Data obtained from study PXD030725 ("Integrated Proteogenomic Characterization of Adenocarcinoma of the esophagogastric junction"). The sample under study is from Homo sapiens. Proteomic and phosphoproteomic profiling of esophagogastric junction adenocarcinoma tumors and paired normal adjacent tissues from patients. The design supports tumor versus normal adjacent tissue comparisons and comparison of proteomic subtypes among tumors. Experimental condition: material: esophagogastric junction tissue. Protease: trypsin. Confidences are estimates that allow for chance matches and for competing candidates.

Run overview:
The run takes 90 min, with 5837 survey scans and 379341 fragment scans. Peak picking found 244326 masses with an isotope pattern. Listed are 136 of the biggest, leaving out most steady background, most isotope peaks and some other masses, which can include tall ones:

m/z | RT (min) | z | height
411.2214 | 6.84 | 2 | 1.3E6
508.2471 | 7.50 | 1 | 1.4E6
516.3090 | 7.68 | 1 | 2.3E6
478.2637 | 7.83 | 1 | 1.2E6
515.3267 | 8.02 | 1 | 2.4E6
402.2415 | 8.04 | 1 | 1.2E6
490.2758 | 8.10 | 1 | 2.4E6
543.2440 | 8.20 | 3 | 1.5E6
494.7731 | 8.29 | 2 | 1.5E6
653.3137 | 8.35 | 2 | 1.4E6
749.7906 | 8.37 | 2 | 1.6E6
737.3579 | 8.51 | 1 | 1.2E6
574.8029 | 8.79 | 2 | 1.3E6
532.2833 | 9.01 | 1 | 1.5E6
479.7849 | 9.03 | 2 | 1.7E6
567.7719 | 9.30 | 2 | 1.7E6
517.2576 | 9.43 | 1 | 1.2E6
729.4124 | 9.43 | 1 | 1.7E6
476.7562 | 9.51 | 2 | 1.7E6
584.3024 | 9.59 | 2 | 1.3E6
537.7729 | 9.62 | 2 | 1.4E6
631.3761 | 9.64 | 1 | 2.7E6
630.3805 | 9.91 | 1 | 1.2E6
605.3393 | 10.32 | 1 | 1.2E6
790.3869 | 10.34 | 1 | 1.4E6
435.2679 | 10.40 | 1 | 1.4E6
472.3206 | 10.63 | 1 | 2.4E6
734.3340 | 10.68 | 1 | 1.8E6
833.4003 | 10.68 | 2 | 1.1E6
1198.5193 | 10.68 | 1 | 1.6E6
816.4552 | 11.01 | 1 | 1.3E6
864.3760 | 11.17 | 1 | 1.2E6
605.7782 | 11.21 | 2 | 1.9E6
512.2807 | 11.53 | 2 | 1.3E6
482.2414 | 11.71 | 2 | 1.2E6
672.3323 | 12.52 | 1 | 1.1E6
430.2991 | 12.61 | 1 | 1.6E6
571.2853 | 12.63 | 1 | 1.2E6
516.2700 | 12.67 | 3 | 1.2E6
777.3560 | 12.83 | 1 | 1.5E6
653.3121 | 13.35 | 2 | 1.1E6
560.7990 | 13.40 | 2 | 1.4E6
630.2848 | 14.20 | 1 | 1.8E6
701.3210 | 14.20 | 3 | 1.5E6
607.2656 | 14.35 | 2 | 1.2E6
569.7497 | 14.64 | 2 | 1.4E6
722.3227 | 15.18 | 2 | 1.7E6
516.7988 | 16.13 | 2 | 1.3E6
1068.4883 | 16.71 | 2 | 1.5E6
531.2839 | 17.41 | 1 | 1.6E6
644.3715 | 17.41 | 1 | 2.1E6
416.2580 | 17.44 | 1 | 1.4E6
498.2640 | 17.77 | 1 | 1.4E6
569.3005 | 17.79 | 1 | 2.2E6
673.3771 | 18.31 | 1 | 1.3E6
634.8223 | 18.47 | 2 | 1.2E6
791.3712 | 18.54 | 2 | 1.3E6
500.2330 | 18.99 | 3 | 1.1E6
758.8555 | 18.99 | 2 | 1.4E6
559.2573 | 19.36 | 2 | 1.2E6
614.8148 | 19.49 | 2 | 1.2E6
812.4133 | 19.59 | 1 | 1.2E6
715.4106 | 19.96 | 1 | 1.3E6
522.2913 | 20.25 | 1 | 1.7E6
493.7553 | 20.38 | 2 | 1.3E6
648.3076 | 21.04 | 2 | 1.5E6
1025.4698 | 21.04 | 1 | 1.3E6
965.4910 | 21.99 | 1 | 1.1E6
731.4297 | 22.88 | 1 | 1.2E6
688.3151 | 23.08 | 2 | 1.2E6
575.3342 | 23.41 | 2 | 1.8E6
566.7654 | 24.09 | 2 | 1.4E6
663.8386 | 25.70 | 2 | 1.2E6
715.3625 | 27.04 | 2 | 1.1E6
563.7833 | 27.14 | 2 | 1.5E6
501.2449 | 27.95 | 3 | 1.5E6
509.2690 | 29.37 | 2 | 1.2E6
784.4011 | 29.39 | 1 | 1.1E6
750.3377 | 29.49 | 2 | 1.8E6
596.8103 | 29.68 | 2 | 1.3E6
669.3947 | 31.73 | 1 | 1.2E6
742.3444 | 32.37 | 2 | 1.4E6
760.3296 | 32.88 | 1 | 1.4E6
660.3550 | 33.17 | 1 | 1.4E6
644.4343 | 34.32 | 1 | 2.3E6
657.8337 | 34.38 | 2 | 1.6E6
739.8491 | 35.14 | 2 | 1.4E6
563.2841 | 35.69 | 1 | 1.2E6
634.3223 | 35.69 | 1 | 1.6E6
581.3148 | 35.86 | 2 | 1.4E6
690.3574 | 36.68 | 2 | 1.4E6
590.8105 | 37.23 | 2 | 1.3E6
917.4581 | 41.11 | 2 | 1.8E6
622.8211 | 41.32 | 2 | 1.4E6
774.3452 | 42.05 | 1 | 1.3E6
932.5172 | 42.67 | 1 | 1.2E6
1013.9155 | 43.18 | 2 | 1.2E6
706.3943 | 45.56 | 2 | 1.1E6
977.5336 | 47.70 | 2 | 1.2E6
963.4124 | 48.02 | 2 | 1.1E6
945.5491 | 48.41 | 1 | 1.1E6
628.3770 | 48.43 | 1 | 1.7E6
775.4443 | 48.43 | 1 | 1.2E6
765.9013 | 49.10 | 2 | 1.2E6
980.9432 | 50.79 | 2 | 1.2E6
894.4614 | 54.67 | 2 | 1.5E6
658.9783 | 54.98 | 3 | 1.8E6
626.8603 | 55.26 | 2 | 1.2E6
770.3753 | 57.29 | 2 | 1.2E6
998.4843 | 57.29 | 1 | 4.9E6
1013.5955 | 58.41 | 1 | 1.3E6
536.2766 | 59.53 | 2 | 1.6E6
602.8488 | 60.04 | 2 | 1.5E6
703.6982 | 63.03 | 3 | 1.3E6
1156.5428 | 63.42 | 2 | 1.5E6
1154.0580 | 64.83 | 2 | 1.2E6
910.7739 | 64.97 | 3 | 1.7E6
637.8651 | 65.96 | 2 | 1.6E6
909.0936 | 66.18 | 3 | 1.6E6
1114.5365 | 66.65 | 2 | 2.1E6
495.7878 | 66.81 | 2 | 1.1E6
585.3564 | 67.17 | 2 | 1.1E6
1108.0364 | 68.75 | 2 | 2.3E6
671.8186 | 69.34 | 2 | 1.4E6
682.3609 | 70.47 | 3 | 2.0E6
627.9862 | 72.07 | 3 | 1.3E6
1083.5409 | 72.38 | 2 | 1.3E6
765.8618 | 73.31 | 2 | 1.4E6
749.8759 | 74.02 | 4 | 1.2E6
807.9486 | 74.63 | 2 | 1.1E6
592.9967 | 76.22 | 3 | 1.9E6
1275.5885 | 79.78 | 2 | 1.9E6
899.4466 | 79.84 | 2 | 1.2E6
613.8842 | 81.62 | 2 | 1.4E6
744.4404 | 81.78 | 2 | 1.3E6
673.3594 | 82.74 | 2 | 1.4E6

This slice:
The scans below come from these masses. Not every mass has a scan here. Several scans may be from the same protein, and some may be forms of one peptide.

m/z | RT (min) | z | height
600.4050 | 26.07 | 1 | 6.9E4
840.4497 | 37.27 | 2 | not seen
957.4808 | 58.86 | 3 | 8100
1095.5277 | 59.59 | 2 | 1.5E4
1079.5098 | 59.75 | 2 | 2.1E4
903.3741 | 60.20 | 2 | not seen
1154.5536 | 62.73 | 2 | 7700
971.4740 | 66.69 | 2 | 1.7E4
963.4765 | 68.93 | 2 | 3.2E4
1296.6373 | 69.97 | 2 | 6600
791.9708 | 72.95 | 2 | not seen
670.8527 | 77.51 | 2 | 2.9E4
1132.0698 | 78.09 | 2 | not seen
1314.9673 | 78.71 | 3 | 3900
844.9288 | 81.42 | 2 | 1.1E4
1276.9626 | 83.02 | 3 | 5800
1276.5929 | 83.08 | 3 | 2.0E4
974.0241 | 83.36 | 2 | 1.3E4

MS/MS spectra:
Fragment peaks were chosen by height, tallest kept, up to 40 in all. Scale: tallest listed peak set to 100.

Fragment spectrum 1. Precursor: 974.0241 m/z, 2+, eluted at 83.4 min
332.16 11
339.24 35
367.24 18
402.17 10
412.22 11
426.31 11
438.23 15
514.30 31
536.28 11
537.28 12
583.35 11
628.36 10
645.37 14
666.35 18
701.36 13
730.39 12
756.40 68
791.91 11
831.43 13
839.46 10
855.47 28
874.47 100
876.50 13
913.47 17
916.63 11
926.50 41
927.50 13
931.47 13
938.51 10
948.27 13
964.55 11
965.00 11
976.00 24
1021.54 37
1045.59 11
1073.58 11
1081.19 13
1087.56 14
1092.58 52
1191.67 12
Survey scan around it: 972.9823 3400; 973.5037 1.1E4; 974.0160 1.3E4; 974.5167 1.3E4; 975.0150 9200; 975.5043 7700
Candidates, best first:
* [+26.0157]-LGAVFNQVAFPLQYTPR | 0.40
Source protein: Splicing factor 3B subunit 3 (SF3B3, Q15393), if the peptide is right
Peak labels: 339.24 (a4) | 367.24 (b4) | 514.30 (b5) | 536.28 (y4) | 756.40 (b7) | 831.43 (y14-H2O²⁺) | 855.47 (b8) | 874.47 (y7) | 926.50 (b9) | 1021.54 (y8) | 1045.59 (a10) | 1073.58 (b10) | 1092.58 (y9) | 1191.67 (y10)

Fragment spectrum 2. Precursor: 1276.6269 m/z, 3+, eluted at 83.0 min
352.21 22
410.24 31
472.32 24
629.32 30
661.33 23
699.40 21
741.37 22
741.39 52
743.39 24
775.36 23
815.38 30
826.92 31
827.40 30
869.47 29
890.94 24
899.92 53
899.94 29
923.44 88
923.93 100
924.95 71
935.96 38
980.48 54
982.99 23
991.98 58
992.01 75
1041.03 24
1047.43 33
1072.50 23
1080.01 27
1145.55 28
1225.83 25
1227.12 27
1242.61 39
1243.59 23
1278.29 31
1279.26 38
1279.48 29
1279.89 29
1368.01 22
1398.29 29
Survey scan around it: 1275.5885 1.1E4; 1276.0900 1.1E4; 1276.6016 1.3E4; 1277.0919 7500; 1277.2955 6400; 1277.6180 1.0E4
Candidates, best first:
* IISLDPSDC[+57.0215]LQPLSMQALPAQPESLC[+57.0215]IVEMGGTEK | 0.60
Source protein: Splicing factor 3B subunit 3 (SF3B3, Q15393), if the peptide is right
Peak labels: 775.36 (y14²⁺) | 923.44 (y17²⁺) | 1242.61 (b11)

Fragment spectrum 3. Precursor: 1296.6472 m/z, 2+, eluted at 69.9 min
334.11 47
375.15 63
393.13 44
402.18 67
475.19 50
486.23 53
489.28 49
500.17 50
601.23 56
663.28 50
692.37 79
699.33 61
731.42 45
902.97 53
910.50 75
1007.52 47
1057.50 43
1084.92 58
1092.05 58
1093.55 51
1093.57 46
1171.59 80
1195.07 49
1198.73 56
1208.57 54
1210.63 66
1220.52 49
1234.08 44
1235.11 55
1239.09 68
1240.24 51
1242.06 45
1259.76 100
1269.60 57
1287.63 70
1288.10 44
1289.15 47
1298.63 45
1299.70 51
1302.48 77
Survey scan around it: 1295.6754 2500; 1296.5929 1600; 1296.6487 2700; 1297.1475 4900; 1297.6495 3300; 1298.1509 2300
Candidates, best first:
* HGLEVSEMAVSELPGNPNAVWTVR | 0.60
Source protein: Splicing factor 3B subunit 3 (SF3B3, Q15393), if the peptide is right
Peak labels: 731.42 (y6) | 1210.63 (y11) | 1269.60 (b12) | 1287.63 (precursor-H2O²⁺)

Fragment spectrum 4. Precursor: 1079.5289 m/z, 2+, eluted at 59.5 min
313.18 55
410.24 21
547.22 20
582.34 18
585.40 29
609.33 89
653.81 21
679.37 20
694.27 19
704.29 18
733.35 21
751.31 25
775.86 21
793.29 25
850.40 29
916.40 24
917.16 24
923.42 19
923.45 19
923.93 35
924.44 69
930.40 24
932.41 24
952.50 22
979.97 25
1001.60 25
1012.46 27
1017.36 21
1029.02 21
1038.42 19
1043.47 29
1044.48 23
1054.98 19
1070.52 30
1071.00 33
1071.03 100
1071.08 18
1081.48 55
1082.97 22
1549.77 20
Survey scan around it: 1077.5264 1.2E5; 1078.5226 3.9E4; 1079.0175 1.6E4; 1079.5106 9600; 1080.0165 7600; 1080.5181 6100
Candidates, best first:
* QALPAQPESLC[+57.0215]IVEMGGTEK | 0.30
Source protein: Splicing factor 3B subunit 3 (SF3B3, Q15393), if the peptide is right
Peak labels: 313.18 (b3) | 410.24 (b4) | 609.33 (b6) | 653.81 (y12-NH3²⁺) | 850.40 (y8) | 923.45 (y17²⁺) | 979.97 (y18²⁺) | 1070.52 (precursor-H2O²⁺) | 1071.00 (precursor-NH3²⁺)

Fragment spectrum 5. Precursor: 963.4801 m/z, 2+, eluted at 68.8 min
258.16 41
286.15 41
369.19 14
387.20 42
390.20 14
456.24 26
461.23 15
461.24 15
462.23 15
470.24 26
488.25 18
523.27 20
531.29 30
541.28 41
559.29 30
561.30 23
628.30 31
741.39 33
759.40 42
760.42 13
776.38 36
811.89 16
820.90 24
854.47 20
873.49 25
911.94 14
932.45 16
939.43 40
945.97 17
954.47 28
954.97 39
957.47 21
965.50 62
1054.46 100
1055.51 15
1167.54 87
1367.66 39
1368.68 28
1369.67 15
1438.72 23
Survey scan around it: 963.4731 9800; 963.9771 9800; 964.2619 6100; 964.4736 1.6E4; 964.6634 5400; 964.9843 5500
Candidates, best first:
* WVTTASLLDYDTVAGADK | 0.98
Source protein: Splicing factor 3B subunit 3 (SF3B3, Q15393)
Peak labels: 258.16 (a2) | 286.15 (b2) | 369.19 (b3-H2O) | 387.20 (b3) | 390.20 (y4) | 461.23 (y5) | 470.24 (b4-H2O) | 488.25 (b4) | 531.29 (a5) | 541.28 (b5-H2O) | 559.29 (b5) | 628.30 (b6-H2O) | 741.39 (b7-H2O) | 759.40 (b7) | 776.38 (y8) | 811.89 (y16-H2O²⁺) | 820.90 (y16²⁺) | 854.47 (b8-H2O) | 939.43 (y9) | 954.47 (precursor-H2O²⁺) | 954.97 (precursor-NH3²⁺) | 1054.46 (y10) | 1167.54 (y11) | 1367.66 (y13)

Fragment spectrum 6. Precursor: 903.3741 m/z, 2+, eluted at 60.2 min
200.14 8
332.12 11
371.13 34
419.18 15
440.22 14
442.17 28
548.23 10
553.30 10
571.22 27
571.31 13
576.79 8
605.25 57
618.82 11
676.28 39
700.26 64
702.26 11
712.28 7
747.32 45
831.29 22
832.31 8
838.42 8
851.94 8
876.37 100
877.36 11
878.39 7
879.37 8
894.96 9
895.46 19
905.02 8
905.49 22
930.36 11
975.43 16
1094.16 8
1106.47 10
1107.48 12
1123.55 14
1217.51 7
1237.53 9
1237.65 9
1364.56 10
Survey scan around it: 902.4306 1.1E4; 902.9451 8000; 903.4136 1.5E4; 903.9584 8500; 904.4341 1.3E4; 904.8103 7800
Candidates, best first:
* [-17.0265]-QQMAEEMVEAAGEDER | 0.99
Source protein: Splicing factor 3B subunit 3 (SF3B3, Q15393)
Peak labels: 332.12 (int. MAE) | 371.13 (b3) | 419.18 (y3) | 442.17 (b4) | 548.23 (y4) | 571.22 (b5) | 605.25 (y5) | 676.28 (y6) | 700.26 (b6) | 747.32 (y7) | 831.29 (b7) | 876.37 (y8) | 930.36 (b8) | 975.43 (y9) | 1106.47 (y10) | 1217.51 (y11-H2O) | 1364.56 (y12)

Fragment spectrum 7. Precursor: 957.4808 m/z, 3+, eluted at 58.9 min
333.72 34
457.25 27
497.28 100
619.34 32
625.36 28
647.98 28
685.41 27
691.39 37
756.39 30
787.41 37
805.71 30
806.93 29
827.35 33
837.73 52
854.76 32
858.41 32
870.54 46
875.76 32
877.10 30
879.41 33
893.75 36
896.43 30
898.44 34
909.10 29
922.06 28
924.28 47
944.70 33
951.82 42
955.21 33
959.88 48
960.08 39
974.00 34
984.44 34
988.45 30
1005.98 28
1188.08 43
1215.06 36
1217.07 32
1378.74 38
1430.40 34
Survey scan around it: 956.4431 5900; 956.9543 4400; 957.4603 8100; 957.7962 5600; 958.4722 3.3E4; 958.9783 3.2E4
Candidates, best first: not identified

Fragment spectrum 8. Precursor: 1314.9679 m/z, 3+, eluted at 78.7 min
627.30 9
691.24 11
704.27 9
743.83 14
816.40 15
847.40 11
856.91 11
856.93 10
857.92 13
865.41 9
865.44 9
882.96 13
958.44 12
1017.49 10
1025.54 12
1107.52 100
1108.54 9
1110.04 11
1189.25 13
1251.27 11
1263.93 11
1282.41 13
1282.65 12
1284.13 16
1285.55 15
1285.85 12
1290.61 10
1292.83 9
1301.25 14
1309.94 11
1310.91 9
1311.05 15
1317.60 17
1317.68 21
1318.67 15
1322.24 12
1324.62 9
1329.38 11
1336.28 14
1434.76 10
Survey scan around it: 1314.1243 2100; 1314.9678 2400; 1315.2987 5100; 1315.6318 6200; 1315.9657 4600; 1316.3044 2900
Candidates, best first:
* YSEPLEEHGNFLITVPGGSDGPSGVLIC[+57.0215]SENYITYK | 0.60
Source protein: Splicing factor 3B subunit 3 (SF3B3, Q15393), if the peptide is right
Peak labels: 856.91 (b15-NH3²⁺) | 865.44 (b15²⁺) | 958.44 (y17²⁺) | 1017.49 (y8) | 1107.52 (y21²⁺) | 1285.55 (b11-H2O) | 1290.61 (y10)

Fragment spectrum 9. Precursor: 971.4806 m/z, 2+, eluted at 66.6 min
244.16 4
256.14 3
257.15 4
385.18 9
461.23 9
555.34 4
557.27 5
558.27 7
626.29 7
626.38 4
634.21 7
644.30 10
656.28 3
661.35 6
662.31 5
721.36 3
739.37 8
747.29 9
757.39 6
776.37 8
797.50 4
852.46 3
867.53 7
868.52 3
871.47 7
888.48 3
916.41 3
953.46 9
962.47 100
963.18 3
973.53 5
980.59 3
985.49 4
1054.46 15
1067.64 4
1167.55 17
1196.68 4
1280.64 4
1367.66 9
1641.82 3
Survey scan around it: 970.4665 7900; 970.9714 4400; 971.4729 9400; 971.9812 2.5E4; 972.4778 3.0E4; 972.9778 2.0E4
Candidates, best first:
* W[+15.9949]VTTASLLDYDTVAGADK | 0.40
Source protein: Splicing factor 3B subunit 3 (SF3B3, Q15393), if the peptide is right
Peak labels: 385.18 (b3-H2O) | 461.23 (y5) | 557.27 (b5-H2O) | 644.30 (b6-H2O) | 661.35 (y7) | 662.31 (b6) | 757.39 (b7-H2O) | 776.37 (y8) | 888.48 (b8) | 962.47 (precursor-H2O²⁺) | 985.49 (b9-H2O) | 1054.46 (y10) | 1167.55 (y11) | 1280.64 (y12) | 1367.66 (y13)

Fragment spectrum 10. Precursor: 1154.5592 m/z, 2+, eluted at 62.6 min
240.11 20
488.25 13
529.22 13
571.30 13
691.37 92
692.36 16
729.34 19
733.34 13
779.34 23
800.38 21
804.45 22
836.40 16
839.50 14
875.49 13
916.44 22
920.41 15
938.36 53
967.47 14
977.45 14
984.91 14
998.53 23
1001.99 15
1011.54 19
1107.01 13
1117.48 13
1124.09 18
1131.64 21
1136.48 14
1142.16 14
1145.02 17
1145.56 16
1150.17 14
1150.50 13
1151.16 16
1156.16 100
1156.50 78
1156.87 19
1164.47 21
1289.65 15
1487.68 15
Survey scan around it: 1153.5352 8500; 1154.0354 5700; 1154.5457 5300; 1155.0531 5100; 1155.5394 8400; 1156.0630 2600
Candidates, best first:
* ASGFASEQC[+57.0215]PEGIVAISTNTLR | 0.60
Source protein: Splicing factor 3B subunit 3 (SF3B3, Q15393), if the peptide is right
Peak labels: 691.37 (y6) | 804.45 (y7) | 875.49 (y8) | 938.36 (b9) | 1145.56 (precursor-H2O²⁺) | 1164.47 (b11)

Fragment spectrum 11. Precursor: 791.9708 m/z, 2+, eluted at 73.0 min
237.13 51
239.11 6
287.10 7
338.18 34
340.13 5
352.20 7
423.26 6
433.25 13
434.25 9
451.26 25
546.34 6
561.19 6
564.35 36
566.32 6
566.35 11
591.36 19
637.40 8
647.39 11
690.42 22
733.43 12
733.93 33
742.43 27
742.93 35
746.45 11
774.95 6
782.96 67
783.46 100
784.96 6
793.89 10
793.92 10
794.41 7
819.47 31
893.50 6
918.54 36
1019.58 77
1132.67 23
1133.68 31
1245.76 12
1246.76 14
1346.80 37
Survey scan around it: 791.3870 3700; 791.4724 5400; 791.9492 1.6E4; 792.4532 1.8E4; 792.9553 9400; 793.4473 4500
Candidates, best first:
* VHTLLTVEVFGVIR | 0.99
Source protein: Splicing factor 3B subunit 3 (SF3B3, Q15393)
Peak labels: 237.13 (b2) | 239.11 (int. HT) | 338.18 (b3) | 433.25 (b4-H2O) | 451.26 (b4) | 546.34 (b5-H2O) | 564.35 (b5) | 591.36 (y5) | 647.39 (b6-H2O) | 690.42 (y6) | 733.43 (y13-H2O²⁺) | 733.93 (y13-NH3²⁺) | 742.43 (y13²⁺) | 742.93 (y13²⁺ iso1) | 746.45 (b7-H2O) | 782.96 (precursor-H2O²⁺) | 783.46 (precursor-NH3²⁺) | 819.47 (y7) | 893.50 (b8) | 918.54 (y8) | 1019.58 (y9) | 1132.67 (y10) | 1133.68 (y10 iso1) | 1245.76 (y11) | 1246.76 (y11 iso1) | 1346.80 (y12)

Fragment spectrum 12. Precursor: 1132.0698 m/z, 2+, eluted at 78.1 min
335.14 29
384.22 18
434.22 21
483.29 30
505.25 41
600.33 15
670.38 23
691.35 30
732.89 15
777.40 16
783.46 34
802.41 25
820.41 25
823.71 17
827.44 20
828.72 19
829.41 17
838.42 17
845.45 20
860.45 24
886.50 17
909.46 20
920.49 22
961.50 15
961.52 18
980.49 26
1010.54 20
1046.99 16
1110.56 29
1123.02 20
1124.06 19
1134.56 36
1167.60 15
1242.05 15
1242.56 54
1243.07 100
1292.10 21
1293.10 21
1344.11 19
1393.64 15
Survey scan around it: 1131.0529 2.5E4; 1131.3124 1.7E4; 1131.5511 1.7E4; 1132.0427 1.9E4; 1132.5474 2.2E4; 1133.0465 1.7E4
Candidates, best first:
* TLDLVQLEQNEAAFSVAVC[+57.0215]R | 0.90
Source protein: Splicing factor 3B subunit 3 (SF3B3, Q15393)
Peak labels: 335.14 (y2) | 434.22 (y3) | 505.25 (y4) | 670.38 (b6) | 691.35 (y6) | 783.46 (b7) | 820.41 (y7-H2O) | 838.42 (y7) | 909.46 (y8) | 980.49 (y9)

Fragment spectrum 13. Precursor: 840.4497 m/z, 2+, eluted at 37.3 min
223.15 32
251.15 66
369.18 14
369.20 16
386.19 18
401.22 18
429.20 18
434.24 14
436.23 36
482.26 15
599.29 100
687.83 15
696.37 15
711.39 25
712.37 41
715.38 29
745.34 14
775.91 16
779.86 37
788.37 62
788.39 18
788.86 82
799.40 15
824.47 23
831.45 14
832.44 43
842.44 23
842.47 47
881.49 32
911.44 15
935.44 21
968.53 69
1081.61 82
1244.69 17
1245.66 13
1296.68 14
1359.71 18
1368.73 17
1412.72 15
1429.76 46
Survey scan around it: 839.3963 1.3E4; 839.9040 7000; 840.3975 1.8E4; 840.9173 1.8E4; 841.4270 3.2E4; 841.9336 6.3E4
Candidates, best first:
* HIANYISGIQTIGHR | 0.99
Source protein: Splicing factor 3B subunit 3 (SF3B3, Q15393)
Peak labels: 223.15 (a2) | 251.15 (b2) | 369.20 (y3) | 436.23 (b4) | 599.29 (b5) | 711.39 (y6) | 712.37 (b6) | 715.38 (y13²⁺) | 799.40 (b7) | 824.47 (y7) | 831.45 (precursor-H2O²⁺) | 881.49 (y8) | 968.53 (y9) | 1081.61 (y10) | 1244.69 (y11) | 1368.73 (b13) | 1412.72 (y13-NH3) | 1429.76 (y13)

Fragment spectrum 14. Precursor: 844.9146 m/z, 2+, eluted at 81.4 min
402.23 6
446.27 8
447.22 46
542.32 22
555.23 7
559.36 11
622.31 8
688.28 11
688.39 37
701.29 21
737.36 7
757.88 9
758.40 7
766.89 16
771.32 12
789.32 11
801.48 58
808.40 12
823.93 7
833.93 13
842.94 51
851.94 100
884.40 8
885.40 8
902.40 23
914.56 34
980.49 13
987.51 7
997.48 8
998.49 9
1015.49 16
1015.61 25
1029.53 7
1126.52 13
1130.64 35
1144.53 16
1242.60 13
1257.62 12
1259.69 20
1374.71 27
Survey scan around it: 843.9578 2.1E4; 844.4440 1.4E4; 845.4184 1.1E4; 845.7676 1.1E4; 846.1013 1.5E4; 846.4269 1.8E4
Candidates, best first:
* IISLDPSDC[+57.0215]LQPLSM | 0.60
Source protein: Splicing factor 3B subunit 3 (SF3B3, Q15393), if the peptide is right
Peak labels: 447.22 (y4) | 542.32 (b5) | 1242.60 (b11)

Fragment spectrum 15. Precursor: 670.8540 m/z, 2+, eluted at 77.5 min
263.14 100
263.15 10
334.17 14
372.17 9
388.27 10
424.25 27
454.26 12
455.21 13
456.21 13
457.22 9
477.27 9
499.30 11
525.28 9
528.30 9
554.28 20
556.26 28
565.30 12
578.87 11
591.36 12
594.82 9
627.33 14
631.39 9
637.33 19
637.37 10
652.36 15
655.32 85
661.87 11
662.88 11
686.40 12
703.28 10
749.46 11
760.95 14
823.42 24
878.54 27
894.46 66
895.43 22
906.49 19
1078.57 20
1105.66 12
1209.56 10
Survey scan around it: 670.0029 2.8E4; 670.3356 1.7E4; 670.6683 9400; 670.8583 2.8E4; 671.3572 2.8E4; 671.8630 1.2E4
Candidates, best first:
* TPVEEVPAAIAPF | 0.99
Source protein: Splicing factor 3B subunit 3 (SF3B3, Q15393)
Peak labels: 263.14 (y2) | 334.17 (y3) | 424.25 (int. PAAIA) | 455.21 (int. PVEE) | 554.28 (int. PVEEV) | 556.26 (b5) | 627.33 (a6) | 655.32 (b6) | 823.42 (b8) | 894.46 (b9) | 1078.57 (b11)

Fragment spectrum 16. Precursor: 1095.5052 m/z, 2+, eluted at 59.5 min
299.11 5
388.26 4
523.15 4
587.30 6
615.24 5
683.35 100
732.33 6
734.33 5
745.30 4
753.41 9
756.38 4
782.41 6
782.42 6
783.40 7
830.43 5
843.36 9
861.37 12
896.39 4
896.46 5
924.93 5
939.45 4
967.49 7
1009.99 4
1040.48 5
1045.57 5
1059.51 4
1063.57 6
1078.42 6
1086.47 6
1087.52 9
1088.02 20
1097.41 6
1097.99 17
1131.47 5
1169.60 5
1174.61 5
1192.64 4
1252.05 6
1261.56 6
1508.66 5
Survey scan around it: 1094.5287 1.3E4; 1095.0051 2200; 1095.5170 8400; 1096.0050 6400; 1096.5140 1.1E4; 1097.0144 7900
Candidates, best first:
* EMSADVVC[+57.0215]MSLANVPPGEQR | 0.90
Source protein: Splicing factor 3B subunit 3 (SF3B3, Q15393)
Peak labels: 615.24 (b6-H2O) | 683.35 (y6) | 732.33 (b7) | 782.42 (y7) | 896.46 (y8) | 967.49 (y9) | 1063.57 (y10-NH3)

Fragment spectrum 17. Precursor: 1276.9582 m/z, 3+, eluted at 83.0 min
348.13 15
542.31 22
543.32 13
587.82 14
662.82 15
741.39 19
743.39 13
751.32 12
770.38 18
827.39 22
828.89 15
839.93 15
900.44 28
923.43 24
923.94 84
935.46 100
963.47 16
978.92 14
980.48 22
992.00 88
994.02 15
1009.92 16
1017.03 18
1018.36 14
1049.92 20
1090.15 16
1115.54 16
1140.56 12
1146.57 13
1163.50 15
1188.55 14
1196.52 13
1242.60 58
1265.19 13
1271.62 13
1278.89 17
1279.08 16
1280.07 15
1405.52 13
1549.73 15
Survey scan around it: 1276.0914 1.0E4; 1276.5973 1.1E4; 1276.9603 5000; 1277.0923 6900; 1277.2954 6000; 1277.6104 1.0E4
Candidates, best first:
* IISLDPSDC[+57.0215]LQPLSMQALPAQPESLC[+57.0215]IVEMGGTEK via the M+1 peak | 0.55
Source protein: Splicing factor 3B subunit 3 (SF3B3, Q15393), if the peptide is right
Peak labels: 542.31 (b5) | 751.32 (y7) | 923.43 (y17²⁺) | 963.47 (y9) | 1188.55 (y22²⁺) | 1242.60 (b11) | 1549.73 (y14)

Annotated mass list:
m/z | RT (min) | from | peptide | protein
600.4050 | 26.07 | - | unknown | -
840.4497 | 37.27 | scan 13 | HIANYISGIQTIGHR | SF3B3
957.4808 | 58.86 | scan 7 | unknown | -
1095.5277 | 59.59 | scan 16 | EMSADVVC[+57.0215]MSLANVPPGEQR | SF3B3
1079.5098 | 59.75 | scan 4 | QALPAQPESLC[+57.0215]IVEMGGTEK (only a guess) | SF3B3, if the peptide is right
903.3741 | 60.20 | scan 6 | [-17.0265]-QQMAEEMVEAAGEDER | SF3B3
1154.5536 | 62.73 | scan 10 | ASGFASEQC[+57.0215]PEGIVAISTNTLR (uncertain) | SF3B3, if the peptide is right
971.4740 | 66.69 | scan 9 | W[+15.9949]VTTASLLDYDTVAGADK (only a guess) | SF3B3, if the peptide is right
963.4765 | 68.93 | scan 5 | WVTTASLLDYDTVAGADK | SF3B3
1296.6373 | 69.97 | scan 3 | HGLEVSEMAVSELPGNPNAVWTVR (uncertain) | SF3B3, if the peptide is right
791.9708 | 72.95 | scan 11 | VHTLLTVEVFGVIR | SF3B3
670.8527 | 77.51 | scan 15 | TPVEEVPAAIAPF | SF3B3
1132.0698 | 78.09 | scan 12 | TLDLVQLEQNEAAFSVAVC[+57.0215]R | SF3B3
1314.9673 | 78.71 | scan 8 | YSEPLEEHGNFLITVPGGSDGPSGVLIC[+57.0215]SENYITYK (uncertain) | SF3B3, if the peptide is right
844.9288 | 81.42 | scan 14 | IISLDPSDC[+57.0215]LQPLSM (uncertain) | SF3B3, if the peptide is right
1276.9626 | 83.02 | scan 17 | IISLDPSDC[+57.0215]LQPLSMQALPAQPESLC[+57.0215]IVEMGGTEK via the M+1 peak (uncertain) | SF3B3, if the peptide is right
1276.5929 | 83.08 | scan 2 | IISLDPSDC[+57.0215]LQPLSMQALPAQPESLC[+57.0215]IVEMGGTEK (uncertain) | SF3B3, if the peptide is right
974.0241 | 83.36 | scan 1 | [+26.0157]-LGAVFNQVAFPLQYTPR (only a guess) | SF3B3, if the peptide is right

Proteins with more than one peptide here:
- Scans 5, 6, 11, 12, 13, 15 and 16: 7 peptides of Splicing factor 3B subunit 3 (SF3B3, Q15393). These scans cover residues 50-63, 582-601, 817-832, 876-895, 943-955, 985-999 and 1032-1049 of its 1217 residues. Scans 1, 2, 3, 4, 8, 9, 10, 14 and 17 may belong here too.